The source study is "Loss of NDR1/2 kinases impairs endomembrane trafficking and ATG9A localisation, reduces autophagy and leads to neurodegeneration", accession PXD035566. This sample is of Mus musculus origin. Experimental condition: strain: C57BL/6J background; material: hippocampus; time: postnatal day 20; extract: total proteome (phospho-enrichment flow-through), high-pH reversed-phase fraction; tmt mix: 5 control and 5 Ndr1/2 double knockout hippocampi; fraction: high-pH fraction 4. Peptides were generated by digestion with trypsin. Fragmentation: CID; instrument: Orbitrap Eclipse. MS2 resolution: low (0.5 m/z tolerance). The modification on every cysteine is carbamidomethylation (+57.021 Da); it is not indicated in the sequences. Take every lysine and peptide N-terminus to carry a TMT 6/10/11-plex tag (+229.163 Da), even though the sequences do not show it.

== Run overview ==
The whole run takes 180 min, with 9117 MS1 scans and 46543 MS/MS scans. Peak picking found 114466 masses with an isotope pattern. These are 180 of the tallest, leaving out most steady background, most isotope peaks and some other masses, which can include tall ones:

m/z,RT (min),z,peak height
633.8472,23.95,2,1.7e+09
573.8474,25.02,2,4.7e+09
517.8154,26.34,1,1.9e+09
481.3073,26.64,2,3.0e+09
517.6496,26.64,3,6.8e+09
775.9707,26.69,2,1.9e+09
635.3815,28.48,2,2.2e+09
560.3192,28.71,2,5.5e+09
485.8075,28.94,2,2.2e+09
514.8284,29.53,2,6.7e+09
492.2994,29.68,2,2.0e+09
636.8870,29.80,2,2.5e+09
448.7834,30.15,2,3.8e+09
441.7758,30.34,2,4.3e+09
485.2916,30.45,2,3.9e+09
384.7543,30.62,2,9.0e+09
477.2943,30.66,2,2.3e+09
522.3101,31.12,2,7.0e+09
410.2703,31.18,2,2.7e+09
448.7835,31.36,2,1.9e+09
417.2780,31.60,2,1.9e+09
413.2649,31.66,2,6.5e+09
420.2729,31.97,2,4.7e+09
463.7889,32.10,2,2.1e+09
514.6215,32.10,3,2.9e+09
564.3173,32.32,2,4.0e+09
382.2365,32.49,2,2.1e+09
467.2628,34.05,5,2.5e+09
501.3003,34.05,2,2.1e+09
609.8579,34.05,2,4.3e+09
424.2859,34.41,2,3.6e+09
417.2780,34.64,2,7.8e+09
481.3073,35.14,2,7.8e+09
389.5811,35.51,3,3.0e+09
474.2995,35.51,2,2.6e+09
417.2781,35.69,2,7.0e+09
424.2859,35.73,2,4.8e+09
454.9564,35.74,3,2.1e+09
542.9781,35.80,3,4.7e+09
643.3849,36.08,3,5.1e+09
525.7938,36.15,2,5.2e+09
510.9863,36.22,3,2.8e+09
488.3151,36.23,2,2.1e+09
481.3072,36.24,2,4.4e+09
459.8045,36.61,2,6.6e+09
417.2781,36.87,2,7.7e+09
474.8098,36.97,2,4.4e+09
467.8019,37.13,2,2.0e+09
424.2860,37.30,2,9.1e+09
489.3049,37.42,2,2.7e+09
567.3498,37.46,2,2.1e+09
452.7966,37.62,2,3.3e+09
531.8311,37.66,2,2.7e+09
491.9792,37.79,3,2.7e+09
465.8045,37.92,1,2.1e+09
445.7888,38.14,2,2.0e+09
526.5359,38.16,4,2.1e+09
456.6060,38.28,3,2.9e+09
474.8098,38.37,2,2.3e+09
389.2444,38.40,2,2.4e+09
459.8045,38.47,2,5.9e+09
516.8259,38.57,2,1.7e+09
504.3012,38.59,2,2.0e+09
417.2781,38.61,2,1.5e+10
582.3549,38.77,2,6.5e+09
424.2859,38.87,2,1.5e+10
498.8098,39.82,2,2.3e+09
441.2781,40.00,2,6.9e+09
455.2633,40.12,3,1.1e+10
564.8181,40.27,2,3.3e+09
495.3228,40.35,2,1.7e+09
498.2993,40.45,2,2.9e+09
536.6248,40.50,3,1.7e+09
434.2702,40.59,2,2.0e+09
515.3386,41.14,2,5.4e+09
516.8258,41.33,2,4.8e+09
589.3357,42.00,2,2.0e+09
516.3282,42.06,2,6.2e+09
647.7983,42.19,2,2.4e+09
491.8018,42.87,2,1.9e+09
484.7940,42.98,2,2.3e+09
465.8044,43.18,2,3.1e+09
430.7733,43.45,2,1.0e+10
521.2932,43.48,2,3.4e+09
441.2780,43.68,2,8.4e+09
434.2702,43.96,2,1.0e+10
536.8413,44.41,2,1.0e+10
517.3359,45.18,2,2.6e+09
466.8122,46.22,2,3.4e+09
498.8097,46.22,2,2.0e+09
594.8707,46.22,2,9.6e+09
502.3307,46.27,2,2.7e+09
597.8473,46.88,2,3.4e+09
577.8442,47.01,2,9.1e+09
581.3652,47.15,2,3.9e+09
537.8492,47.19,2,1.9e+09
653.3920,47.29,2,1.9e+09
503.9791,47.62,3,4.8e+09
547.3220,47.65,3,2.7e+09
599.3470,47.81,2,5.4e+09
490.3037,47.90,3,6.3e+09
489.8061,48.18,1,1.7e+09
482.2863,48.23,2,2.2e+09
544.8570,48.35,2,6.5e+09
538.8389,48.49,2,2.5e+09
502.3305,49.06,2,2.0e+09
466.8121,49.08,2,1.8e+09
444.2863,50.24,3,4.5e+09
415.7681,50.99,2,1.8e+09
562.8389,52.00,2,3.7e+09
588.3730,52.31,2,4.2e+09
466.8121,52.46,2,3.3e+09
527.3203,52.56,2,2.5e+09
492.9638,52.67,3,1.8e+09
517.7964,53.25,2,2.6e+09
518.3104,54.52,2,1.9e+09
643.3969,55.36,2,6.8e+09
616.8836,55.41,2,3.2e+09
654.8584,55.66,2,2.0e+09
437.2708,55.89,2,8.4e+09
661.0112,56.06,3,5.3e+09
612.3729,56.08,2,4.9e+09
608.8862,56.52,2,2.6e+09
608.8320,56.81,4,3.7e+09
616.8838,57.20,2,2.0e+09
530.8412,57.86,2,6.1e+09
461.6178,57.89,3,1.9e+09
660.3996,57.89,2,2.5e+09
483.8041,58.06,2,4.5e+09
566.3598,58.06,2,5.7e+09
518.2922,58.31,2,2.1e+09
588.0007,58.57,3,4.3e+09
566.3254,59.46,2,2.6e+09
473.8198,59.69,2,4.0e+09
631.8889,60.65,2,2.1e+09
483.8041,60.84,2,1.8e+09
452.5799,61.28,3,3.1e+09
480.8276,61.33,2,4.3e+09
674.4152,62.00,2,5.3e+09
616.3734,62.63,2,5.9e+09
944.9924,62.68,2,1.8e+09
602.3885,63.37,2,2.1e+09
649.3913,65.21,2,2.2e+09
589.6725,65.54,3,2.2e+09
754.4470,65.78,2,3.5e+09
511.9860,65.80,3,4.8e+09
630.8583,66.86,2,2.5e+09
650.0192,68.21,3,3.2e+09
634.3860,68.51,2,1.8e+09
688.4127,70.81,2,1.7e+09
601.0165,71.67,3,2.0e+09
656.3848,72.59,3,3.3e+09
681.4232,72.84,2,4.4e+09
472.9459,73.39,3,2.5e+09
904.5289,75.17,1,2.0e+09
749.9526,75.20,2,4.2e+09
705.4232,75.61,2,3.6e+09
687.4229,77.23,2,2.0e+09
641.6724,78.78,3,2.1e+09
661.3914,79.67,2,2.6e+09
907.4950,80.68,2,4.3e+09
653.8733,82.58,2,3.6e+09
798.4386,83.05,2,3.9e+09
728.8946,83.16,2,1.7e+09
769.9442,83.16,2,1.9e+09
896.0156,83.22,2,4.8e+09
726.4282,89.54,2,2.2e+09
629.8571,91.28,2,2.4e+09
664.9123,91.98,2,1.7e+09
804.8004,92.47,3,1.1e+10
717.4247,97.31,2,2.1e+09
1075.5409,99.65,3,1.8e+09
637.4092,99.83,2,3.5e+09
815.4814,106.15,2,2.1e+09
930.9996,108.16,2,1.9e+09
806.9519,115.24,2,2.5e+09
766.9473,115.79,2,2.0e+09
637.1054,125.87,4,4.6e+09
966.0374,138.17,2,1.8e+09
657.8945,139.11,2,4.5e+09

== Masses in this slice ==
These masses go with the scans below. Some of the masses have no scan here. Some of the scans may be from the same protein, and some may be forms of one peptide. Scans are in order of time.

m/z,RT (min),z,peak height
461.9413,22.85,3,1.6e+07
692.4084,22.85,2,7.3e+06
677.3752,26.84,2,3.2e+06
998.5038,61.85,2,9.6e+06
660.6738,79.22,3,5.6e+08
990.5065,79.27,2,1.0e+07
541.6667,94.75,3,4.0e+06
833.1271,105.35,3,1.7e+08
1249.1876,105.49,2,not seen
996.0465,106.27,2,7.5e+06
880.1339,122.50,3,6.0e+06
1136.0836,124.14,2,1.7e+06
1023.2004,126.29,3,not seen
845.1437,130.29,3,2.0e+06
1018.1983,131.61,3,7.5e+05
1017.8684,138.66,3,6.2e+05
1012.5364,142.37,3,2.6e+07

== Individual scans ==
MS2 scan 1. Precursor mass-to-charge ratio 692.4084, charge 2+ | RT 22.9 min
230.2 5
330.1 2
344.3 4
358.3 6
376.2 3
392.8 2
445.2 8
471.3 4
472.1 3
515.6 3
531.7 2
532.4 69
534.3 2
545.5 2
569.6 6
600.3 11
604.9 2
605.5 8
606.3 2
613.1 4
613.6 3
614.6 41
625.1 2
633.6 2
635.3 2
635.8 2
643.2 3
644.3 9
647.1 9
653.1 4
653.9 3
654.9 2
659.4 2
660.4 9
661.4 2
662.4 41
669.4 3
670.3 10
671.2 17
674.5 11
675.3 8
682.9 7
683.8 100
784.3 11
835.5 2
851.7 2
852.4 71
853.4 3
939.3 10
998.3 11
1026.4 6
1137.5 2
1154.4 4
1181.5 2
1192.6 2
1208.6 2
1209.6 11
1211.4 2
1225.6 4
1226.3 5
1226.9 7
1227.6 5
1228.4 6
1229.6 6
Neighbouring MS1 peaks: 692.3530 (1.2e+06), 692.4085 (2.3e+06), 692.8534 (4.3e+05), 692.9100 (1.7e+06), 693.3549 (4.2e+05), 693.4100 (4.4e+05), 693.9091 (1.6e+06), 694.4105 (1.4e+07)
Hits:
1. QIEHDKR (98%)
Fragment assignments: 532.4: y_2 +KR, 647.1: y_3 +D, 784.3: y_4 +H, 392.8: y_4++, 1026.4: y_6 +IE, 358.3: b_1 +Q, 471.3: b_2 +I, 600.3: b_3 +E, 852.4: b_5 +HD, 1209.6: b_6 +K, 605.5: b_6++, 1192.6: b_6-NH3, 330.1: a_1, 683.8: precursor-H2O++, 853.4: b_5 isotope

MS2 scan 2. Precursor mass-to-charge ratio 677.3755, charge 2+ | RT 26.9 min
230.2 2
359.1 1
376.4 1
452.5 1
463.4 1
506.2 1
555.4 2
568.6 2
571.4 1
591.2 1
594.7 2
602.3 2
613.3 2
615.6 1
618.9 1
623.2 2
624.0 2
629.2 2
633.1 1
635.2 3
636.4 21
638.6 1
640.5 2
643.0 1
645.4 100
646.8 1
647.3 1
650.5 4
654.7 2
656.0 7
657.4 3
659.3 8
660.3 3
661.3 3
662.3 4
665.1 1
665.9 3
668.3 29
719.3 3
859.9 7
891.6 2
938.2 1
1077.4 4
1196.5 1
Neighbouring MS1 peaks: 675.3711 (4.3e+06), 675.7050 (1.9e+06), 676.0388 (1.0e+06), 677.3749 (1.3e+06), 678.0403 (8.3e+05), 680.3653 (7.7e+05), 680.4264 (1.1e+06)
Hits:
1. EM[+31.9898]LQQSK (40%)
Fragment assignments: 719.3: y_4, 635.2: b_3 +EM[+31.9898]L, 891.6: b_5 +QQ, 668.3: precursor-H2O++

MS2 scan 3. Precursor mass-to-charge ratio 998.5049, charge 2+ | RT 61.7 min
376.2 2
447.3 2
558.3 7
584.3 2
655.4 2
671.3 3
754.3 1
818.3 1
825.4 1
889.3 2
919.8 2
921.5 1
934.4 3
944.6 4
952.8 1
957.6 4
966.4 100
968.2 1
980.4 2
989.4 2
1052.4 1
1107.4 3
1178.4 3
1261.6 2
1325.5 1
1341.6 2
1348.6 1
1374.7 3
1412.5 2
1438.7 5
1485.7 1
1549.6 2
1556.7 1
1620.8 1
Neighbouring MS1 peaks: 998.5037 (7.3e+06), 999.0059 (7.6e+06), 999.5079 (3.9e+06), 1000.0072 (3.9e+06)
Hits:
1. AAADLM[+15.9949]AYCEAHAK (99%)
Fragment assignments: 376.2: y_1 +K, 447.3: y_2 +A, 584.3: y_3 +H, 655.4: y_4 +A, 944.6: y_6 +CE, 1107.4: y_7 +Y, 1178.4: y_8 +A, 1438.7: y_10 +LM[+15.9949], 558.3: b_4, 671.3: b_5 +L, 889.3: b_7 +M[+15.9949]A, 1341.6: b_10 +YCE, 1620.8: b_13 +AHA

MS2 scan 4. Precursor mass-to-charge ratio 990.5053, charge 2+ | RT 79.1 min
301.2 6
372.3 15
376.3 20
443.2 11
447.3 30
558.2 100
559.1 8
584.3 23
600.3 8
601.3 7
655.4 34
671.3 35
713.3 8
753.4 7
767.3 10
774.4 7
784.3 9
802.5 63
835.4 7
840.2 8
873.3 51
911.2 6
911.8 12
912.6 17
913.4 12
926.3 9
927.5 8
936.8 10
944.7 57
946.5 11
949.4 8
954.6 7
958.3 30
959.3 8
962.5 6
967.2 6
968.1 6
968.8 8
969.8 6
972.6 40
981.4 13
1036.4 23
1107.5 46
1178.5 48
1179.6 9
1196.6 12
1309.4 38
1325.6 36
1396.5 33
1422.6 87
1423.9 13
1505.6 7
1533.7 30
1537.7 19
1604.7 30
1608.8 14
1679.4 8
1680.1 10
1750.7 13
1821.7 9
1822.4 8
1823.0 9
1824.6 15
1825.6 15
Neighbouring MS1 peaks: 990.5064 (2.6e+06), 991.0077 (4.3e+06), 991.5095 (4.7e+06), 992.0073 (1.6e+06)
Against scan 3, this peptide measures about 16.00 Da lighter. Recurring here: scan 3's b_4, b_5, y_1, y_2, y_3, y_4, y_7 and y_8. Shifted by that mass: scan 3's b_7 to 873.3, b_10 to 1325.6, b_13 to 1604.7, y_10 to 1422.6.
Hits:
1. AAADLMAYCEAHAK (99%)
Fragment assignments: 376.3: y_1 +K, 447.3: y_2 +A, 584.3: y_3 +H, 655.4: y_4 +A, 1107.5: y_7 +YCE, 1178.5: y_8 +A, 1309.4: y_9 +M, 1422.6: y_10 +L, 1537.7: y_11 +D, 1608.8: y_12 +A, 840.2: y_13++ +A, 301.2: b_1 +A, 372.3: b_2 +A, 443.2: b_3 +A, 558.2: b_4 +D, 671.3: b_5 +L, 802.5: b_6 +M, 873.3: b_7 +A, 1036.4: b_8 +Y, 1196.6: b_9 +C, 1325.6: b_10 +E, 1396.5: b_11 +A, 1533.7: b_12 +H, 1604.7: b_13 +A, 926.3: y_6-H2O, 774.4: a_6, 1505.6: a_12, 767.3: b_12++ or y_5-NH3, 784.3: y_5 or b_6-H2O, 981.4: precursor-H2O++, 559.1: b_4 isotope, 1179.6: y_8 isotope

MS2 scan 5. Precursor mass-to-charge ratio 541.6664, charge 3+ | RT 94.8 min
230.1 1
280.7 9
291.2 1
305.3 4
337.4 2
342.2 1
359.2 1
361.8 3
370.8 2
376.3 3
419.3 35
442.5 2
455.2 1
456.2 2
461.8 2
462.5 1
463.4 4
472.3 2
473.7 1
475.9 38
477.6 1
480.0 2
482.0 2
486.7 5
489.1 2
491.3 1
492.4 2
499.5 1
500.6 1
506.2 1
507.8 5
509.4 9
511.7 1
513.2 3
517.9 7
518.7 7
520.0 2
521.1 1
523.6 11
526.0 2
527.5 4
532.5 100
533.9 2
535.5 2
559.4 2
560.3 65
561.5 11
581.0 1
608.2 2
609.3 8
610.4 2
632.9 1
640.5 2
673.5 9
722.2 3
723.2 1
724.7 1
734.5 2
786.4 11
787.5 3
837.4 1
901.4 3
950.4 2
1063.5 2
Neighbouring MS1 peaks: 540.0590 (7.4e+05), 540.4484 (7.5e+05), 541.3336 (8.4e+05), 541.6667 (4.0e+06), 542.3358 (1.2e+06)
Hits:
1. ELHIN[+0.9840]LIPSK (99%)
Fragment assignments: 376.3: y_1 +K, 463.4: y_2 +S, 560.3: y_3 +P, 280.7: y_3++, 673.5: y_4 +I, 337.4: y_4++, 786.4: y_5 +L, 901.4: y_6 +N[+0.9840], 507.8: y_7++ +I, 609.3: b_3 +ELH, 305.3: b_3++, 361.8: b_4++ +I, 419.3: b_5++ +N[+0.9840], 475.9: b_6++ +L, 1063.5: b_7 +I, 532.5: b_7++, 523.6: b_7-H2O++, 561.5: y_3 isotope, 610.4: b_3 isotope, 787.5: y_5 isotope

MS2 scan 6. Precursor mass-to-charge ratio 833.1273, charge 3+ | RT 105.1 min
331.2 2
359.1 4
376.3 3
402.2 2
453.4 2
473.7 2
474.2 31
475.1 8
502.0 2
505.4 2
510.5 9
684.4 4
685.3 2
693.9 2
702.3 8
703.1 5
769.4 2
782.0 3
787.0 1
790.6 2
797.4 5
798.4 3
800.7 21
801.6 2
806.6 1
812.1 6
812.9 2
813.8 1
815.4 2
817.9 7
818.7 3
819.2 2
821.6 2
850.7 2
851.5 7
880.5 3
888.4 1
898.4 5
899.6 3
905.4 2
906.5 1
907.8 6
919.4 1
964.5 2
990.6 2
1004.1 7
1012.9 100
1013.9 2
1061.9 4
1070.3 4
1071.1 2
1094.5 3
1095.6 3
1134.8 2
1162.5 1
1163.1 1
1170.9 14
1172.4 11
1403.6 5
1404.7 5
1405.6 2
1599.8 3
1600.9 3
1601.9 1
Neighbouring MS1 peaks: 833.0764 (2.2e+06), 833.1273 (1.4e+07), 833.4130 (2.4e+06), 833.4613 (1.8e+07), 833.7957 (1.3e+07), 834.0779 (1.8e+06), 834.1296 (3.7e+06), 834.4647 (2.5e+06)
Hits:
1. EDPLLTPVPASENPFREK (99%)
Fragment assignments: 376.3: y_1 +K, 510.5: y_6++, 1403.6: y_10, 702.3: y_10++, 1599.8: y_12 +PV, 800.7: y_12++, 1012.9: y_16++, 359.1: b_1 +E, 474.2: b_2 +D, 684.4: b_4 +PL, 797.4: b_5 +L, 898.4: b_6 +T, 1094.5: b_8 +PV, 880.5: b_6-H2O, 769.4: a_5, 475.1: b_2 isotope, 685.3: b_4 isotope, 798.4: b_5 isotope, 899.6: b_6 isotope, 1404.7: y_10 isotope, 1600.9: y_12 isotope

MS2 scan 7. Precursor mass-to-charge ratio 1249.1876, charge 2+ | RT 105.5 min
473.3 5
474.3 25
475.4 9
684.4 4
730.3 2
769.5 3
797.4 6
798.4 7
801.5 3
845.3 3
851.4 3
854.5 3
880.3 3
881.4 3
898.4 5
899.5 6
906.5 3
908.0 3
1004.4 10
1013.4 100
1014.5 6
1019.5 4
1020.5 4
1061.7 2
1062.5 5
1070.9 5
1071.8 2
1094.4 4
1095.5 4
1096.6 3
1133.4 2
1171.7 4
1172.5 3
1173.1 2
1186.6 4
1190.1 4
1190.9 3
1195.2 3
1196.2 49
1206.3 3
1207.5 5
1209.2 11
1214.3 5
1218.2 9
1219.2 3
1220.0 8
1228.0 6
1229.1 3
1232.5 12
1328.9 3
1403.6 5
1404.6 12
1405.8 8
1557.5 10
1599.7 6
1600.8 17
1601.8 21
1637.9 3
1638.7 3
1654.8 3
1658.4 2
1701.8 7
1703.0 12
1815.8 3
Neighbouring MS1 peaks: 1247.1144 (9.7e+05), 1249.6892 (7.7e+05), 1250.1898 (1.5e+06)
The same neutral mass as scan 6, at another charge and at about the same time. The peaks in common include that scan's b_2, b_4, b_5, b_6, b_8, y_10 and y_12.
Hits:
1. EDPLLTPVPASENPFREK (90%)
Fragment assignments: 1019.5: y_6, 1403.6: y_10, 1599.7: y_12 +PV, 474.3: b_2 +ED, 684.4: b_4 +PL, 797.4: b_5 +L, 898.4: b_6 +T, 1094.4: b_8 +PV, 880.3: b_6-H2O, 769.5: a_5, 475.4: b_2 isotope

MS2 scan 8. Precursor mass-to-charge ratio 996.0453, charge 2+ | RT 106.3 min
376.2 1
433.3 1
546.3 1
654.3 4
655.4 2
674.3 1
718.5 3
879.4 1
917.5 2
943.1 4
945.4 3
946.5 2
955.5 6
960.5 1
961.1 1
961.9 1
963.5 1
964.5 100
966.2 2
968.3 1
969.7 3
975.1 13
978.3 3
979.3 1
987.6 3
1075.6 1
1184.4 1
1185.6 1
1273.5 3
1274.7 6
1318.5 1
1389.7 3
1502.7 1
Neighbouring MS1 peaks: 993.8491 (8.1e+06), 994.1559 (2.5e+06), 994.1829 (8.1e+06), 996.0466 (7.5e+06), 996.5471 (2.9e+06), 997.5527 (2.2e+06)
Hits:
1. M[+15.9949]LIDAQEAAEQLGK (90%)
Fragment assignments: 376.2: y_1 +K, 433.3: y_2 +G, 546.3: y_3 +L, 945.4: y_7, 1273.5: y_10 +AQE, 718.5: b_4, 946.5: y_7 isotope

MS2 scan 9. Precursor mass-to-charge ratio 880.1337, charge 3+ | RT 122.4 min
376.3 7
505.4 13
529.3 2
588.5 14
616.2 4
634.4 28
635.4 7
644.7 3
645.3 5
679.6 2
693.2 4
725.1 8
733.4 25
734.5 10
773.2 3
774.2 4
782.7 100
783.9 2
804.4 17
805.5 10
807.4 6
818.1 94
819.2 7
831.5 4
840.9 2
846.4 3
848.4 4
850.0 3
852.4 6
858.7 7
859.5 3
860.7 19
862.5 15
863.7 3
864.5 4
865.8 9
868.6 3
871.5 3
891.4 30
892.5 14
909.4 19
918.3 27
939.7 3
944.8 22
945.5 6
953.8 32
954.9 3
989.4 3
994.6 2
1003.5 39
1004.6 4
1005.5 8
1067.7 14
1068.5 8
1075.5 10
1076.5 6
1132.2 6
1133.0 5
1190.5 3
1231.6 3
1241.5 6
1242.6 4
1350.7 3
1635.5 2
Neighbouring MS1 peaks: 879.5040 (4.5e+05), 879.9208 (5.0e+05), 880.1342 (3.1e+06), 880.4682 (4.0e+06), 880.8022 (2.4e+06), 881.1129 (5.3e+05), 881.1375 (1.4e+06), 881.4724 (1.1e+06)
Hits:
1. RAVQFGTGELCDAISAVEEK (99%)
Fragment assignments: 376.3: y_1 +K, 505.4: y_2 +E, 634.4: y_3 +E, 733.4: y_4 +V, 804.4: y_5 +A, 891.4: y_6 +S, 1075.5: y_8 +AI, 1350.7: y_10 +CD, 831.5: b_5, 989.4: b_7 +GT, 588.5: b_9++ +GE, 782.7: b_12++ +LCD, 818.1: b_13++ +A, 918.3: b_15++ +IS, 953.8: b_16++ +A, 1003.5: b_17++ +V, 1067.7: b_18++ +E, 1132.2: b_19++ +E, 616.2: y_3-H2O, 871.5: b_6-NH3, 944.8: b_16-H2O++, 865.8: b_14-H2O++ or b_14-NH3++, 909.4: b_15-H2O++ or b_15-NH3++, 635.4: y_3 isotope, 734.5: y_4 isotope, 805.5: y_5 isotope, 892.5: y_6 isotope, 1076.5: y_8 isotope

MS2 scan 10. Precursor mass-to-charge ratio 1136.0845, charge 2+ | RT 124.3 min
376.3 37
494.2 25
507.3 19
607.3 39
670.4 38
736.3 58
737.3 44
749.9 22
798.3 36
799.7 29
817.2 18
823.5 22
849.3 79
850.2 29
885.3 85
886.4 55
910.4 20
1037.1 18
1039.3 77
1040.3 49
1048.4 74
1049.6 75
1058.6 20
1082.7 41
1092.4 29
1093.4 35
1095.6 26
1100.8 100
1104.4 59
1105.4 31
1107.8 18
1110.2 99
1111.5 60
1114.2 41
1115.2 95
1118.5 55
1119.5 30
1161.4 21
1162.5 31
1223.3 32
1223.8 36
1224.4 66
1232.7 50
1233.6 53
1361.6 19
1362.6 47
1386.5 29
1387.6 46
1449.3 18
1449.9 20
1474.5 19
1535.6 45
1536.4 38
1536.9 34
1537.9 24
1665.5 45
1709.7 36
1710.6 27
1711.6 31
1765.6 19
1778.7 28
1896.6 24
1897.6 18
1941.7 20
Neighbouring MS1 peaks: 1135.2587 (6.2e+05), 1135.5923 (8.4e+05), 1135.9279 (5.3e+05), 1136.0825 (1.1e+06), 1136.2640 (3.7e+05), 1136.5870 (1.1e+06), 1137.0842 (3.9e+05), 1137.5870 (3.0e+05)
Hits:
1. TYLESSEALYSQYMK (99%)
Fragment assignments: 376.3: y_1 +K, 507.3: y_2 +M, 670.4: y_3 +Y, 798.3: y_4 +Q, 885.3: y_5 +S, 1048.4: y_6 +Y, 1161.4: y_7 +L, 1232.7: y_8 +A, 1361.6: y_9 +E, 1535.6: y_11 +SS, 494.2: b_2 +TY, 607.3: b_3 +L, 736.3: b_4 +E, 823.5: b_5 +S, 910.4: b_6 +S, 1039.3: b_7 +E, 1110.2: b_8 +A, 1386.5: b_10 +LY, 1092.4: b_8-H2O, 886.4: y_5 isotope, 1040.3: b_7 isotope

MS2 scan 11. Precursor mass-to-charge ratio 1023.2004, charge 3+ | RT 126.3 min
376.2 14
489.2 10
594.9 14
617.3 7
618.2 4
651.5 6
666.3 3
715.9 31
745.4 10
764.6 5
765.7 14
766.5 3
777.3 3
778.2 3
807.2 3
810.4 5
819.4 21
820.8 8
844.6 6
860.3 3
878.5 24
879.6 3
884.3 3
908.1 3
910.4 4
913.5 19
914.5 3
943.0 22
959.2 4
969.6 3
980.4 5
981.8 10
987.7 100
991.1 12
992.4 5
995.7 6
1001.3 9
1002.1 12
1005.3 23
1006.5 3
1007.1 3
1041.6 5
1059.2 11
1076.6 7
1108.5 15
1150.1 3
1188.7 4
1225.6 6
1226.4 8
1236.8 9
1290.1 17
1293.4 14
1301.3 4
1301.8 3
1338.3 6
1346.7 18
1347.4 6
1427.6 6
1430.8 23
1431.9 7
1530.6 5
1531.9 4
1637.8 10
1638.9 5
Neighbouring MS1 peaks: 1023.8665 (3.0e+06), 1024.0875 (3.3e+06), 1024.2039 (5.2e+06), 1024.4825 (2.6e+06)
Hits: no confident match

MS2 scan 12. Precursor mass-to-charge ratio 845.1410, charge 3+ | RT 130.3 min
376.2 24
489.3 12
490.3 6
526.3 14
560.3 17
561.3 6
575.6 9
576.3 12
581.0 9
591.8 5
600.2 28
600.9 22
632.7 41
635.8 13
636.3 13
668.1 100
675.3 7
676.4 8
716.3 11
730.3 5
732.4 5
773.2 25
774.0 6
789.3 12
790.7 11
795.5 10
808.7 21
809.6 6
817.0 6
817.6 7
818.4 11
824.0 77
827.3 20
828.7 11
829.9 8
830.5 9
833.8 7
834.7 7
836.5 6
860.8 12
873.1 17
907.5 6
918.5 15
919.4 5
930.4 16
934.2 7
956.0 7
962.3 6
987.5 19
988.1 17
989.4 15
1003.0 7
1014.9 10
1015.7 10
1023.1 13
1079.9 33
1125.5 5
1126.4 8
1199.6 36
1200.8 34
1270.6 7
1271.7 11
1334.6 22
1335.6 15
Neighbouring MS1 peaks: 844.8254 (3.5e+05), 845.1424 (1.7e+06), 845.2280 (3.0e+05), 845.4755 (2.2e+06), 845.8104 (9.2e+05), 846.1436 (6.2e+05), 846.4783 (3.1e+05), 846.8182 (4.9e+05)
Hits:
1. REM[+15.9949]IFEVLAPLAENDAIK (99%)
Fragment assignments: 376.2: y_1 +K, 489.3: y_2 +I, 560.3: y_3 +A, 675.3: y_4 +D, 789.3: y_5 +N, 918.5: y_6 +E, 989.4: y_7 +A, 1199.6: y_9 +PL, 600.2: y_9++, 1270.6: y_10 +A, 636.3: y_10++, 526.3: b_6++, 632.7: b_8++ +VL, 1334.6: b_9 +A, 668.1: b_9++, 716.3: b_10++ +P, 773.2: b_11++ +L, 808.7: b_12++ +A, 873.1: b_13++ +E, 930.4: b_14++ +N, 987.5: b_15++ +D, 1023.1: b_16++ +A, 1079.9: b_17++ +I, 561.3: y_3 isotope, 919.4: y_6 isotope, 1200.8: y_9 isotope, 1335.6: b_9 isotope

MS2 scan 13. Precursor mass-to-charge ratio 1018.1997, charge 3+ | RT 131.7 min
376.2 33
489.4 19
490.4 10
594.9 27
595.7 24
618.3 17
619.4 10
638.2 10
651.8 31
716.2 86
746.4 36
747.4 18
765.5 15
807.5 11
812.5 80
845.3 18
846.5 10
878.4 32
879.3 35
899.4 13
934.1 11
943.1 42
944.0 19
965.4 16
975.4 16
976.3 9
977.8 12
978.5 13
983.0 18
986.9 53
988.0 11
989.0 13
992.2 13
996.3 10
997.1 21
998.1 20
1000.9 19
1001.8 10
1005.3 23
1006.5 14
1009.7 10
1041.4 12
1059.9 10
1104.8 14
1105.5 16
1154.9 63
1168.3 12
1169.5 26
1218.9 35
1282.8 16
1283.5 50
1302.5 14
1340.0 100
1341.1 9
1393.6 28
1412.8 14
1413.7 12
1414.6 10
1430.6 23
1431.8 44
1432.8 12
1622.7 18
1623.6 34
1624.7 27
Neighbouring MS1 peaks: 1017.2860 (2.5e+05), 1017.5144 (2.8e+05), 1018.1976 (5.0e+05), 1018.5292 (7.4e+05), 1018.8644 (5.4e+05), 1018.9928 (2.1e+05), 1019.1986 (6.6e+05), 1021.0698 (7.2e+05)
Hits:
1. HGLEVIYM[+15.9949]IEPIDEYCVQQ[+0.9840]LK (65%)
2. HGLEVIYM[+15.9949]IEPIDEYCVQ[+0.9840]QLK (30%)
Fragment assignments (top candidate): 376.2: y_1 +K, 489.4: y_2 +L, 618.3: y_3 +Q[+0.9840], 746.4: y_4 +Q, 845.3: y_5 +V, 1005.3: y_6 +C, 1622.7: y_11, 765.5: b_5, 1041.4: b_7 +IY, 594.9: b_8++ +M[+15.9949], 651.8: b_9++ +I, 1430.6: b_10 +E, 716.2: b_10++, 943.1: b_14++, 1104.8: b_16++ +YC, 1282.8: b_19++ +VQQ[+0.9840], 1283.5: b_9-H2O, 934.1: b_14-H2O++, 878.4: b_6 or b_13++

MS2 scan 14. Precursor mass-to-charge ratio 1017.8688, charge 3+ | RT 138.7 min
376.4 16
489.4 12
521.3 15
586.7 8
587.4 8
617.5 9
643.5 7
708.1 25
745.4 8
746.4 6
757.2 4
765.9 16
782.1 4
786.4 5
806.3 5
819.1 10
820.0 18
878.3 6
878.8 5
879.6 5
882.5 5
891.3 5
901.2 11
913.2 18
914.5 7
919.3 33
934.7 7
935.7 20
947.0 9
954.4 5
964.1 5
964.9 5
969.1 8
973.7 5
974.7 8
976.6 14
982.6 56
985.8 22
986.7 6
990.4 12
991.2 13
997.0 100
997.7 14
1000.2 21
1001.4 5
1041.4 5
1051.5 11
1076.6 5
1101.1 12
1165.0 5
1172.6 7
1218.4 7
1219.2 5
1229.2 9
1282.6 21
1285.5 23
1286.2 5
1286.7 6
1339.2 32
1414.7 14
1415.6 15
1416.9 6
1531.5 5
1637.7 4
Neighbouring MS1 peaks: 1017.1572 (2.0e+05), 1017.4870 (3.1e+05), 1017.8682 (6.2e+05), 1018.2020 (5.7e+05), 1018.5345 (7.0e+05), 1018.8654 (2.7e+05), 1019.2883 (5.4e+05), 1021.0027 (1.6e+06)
Hits:
1. HGLEVIYMIEP[+15.9949]IDEYCVQQLK (70%)
Fragment assignments: 376.4: y_1 +K, 489.4: y_2 +L, 617.5: y_3 +Q, 745.4: y_4 +Q, 1637.7: y_11, 1041.4: b_7, 521.3: b_7++, 1172.6: b_8 +M, 643.5: b_9++ +I, 1414.7: b_10 +E, 708.1: b_10++, 1218.4: b_18++, 1282.6: b_19++ +Q, 997.0: y_14-H2O++, 1415.6: b_10 isotope

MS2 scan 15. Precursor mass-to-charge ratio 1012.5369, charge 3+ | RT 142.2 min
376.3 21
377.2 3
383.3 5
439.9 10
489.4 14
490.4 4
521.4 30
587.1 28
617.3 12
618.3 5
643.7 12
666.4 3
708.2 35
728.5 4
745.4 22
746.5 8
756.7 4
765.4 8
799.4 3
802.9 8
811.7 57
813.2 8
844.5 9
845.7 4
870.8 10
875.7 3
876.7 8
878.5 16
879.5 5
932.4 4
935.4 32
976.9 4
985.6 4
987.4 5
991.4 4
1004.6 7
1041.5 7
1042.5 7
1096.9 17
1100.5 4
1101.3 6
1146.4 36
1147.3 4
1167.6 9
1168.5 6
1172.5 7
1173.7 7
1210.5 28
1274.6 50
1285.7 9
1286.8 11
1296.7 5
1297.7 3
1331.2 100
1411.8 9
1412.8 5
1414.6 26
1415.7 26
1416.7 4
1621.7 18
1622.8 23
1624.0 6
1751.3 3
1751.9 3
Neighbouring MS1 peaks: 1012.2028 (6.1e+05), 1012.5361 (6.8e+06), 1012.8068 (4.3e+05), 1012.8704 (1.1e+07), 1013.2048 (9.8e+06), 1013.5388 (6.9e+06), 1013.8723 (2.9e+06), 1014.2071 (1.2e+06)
Hits:
1. HGLEVIYMIEPIDEYCVQQLK (99%)
Fragment assignments: 376.3: y_1 +K, 489.4: y_2 +L, 617.3: y_3 +Q, 745.4: y_4 +Q, 844.5: y_5 +V, 1004.6: y_6 +C, 1167.6: y_7 +Y, 1296.7: y_8 +E, 1411.8: y_9 +D, 1621.7: y_11 +PI, 811.7: y_11++, 932.4: y_13++ +IE, 666.4: b_4, 765.4: b_5 +V, 383.3: b_5++, 878.5: b_6 +I, 439.9: b_6++, 1041.5: b_7 +Y, 521.4: b_7++, 1172.5: b_8 +M, 587.1: b_8++, 1285.7: b_9 +I, 643.7: b_9++, 1414.6: b_10 +E, 708.2: b_10++, 756.7: b_11++ +P, 813.2: b_12++ +I, 870.8: b_13++ +D, 935.4: b_14++ +E, 1096.9: b_16++ +YC, 1146.4: b_17++ +V, 1210.5: b_18++ +Q, 1274.6: b_19++ +Q, 728.5: y_4-NH3, 987.4: y_6-NH3, 802.9: y_11-NH3++ or y_11-H2O++, 377.2: y_1 isotope, 490.4: y_2 isotope, 618.3: y_3 isotope, 746.5: y_4 isotope, 845.7: y_5 isotope, 879.5: b_6 isotope, 1168.5: y_7 isotope, 1412.8: y_9 isotope, 1415.7: b_10 isotope

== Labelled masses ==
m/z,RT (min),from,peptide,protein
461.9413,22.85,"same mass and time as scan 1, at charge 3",QIEHDKR,Rap1gds1
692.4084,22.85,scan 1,QIEHDKR,Rap1gds1
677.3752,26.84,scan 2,EM[+31.9898]LQQSK (only a guess),"Hsp90aa1 (or a close relative), if the peptide is right"
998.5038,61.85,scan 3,AAADLM[+15.9949]AYCEAHAK,Gng2
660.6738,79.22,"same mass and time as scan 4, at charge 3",AAADLMAYCEAHAK,Gng2
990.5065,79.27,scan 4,AAADLMAYCEAHAK,Gng2
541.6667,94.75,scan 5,ELHIN[+0.9840]LIPSK,Hsp90aa1
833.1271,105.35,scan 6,EDPLLTPVPASENPFREK,Gng2
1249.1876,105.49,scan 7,EDPLLTPVPASENPFREK,Gng2
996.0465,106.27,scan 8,M[+15.9949]LIDAQEAAEQLGK,a variant or close relative of Rap1gds1
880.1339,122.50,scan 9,RAVQFGTGELCDAISAVEEK,Kifbp
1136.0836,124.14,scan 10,TYLESSEALYSQYMK,Kifbp
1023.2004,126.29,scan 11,not assigned,-
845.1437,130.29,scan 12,REM[+15.9949]IFEVLAPLAENDAIK,Rap1gds1
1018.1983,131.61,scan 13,HGLEVIYM[+15.9949]IEPIDEYCVQQ[+0.9840]LK (site uncertain),Hsp90aa1
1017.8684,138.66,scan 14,HGLEVIYMIEP[+15.9949]IDEYCVQQLK (uncertain),"Hsp90aa1, if the peptide is right"
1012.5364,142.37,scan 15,HGLEVIYMIEPIDEYCVQQLK,Hsp90aa1

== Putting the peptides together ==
- Scans 1, 8 and 12: 3 peptides of Rap1 GTPase-GDP dissociation stimulator 1 (Rap1gds1, E9Q912) or of its close relatives.
- Scans 3, 4, 6 and 7: 2 peptides of Guanine nucleotide-binding protein G(I)/G(S)/G(O) subunit gamma-2 (Gng2, P63213). These scans cover residues 33-64 of its 71 residues.
- Scans 5, 13 and 15: 2 peptides of Heat shock protein HSP 90-alpha (Hsp90aa1, P07901). These scans cover residues 75-84 and 515-535 of its 733 residues. Scans 2 and 14 may belong here too.
- Scans 9 and 10: 2 peptides of KIF-binding protein (Kifbp, Q6ZPU9). These scans cover residues 156-170 and 357-376 of its 617 residues.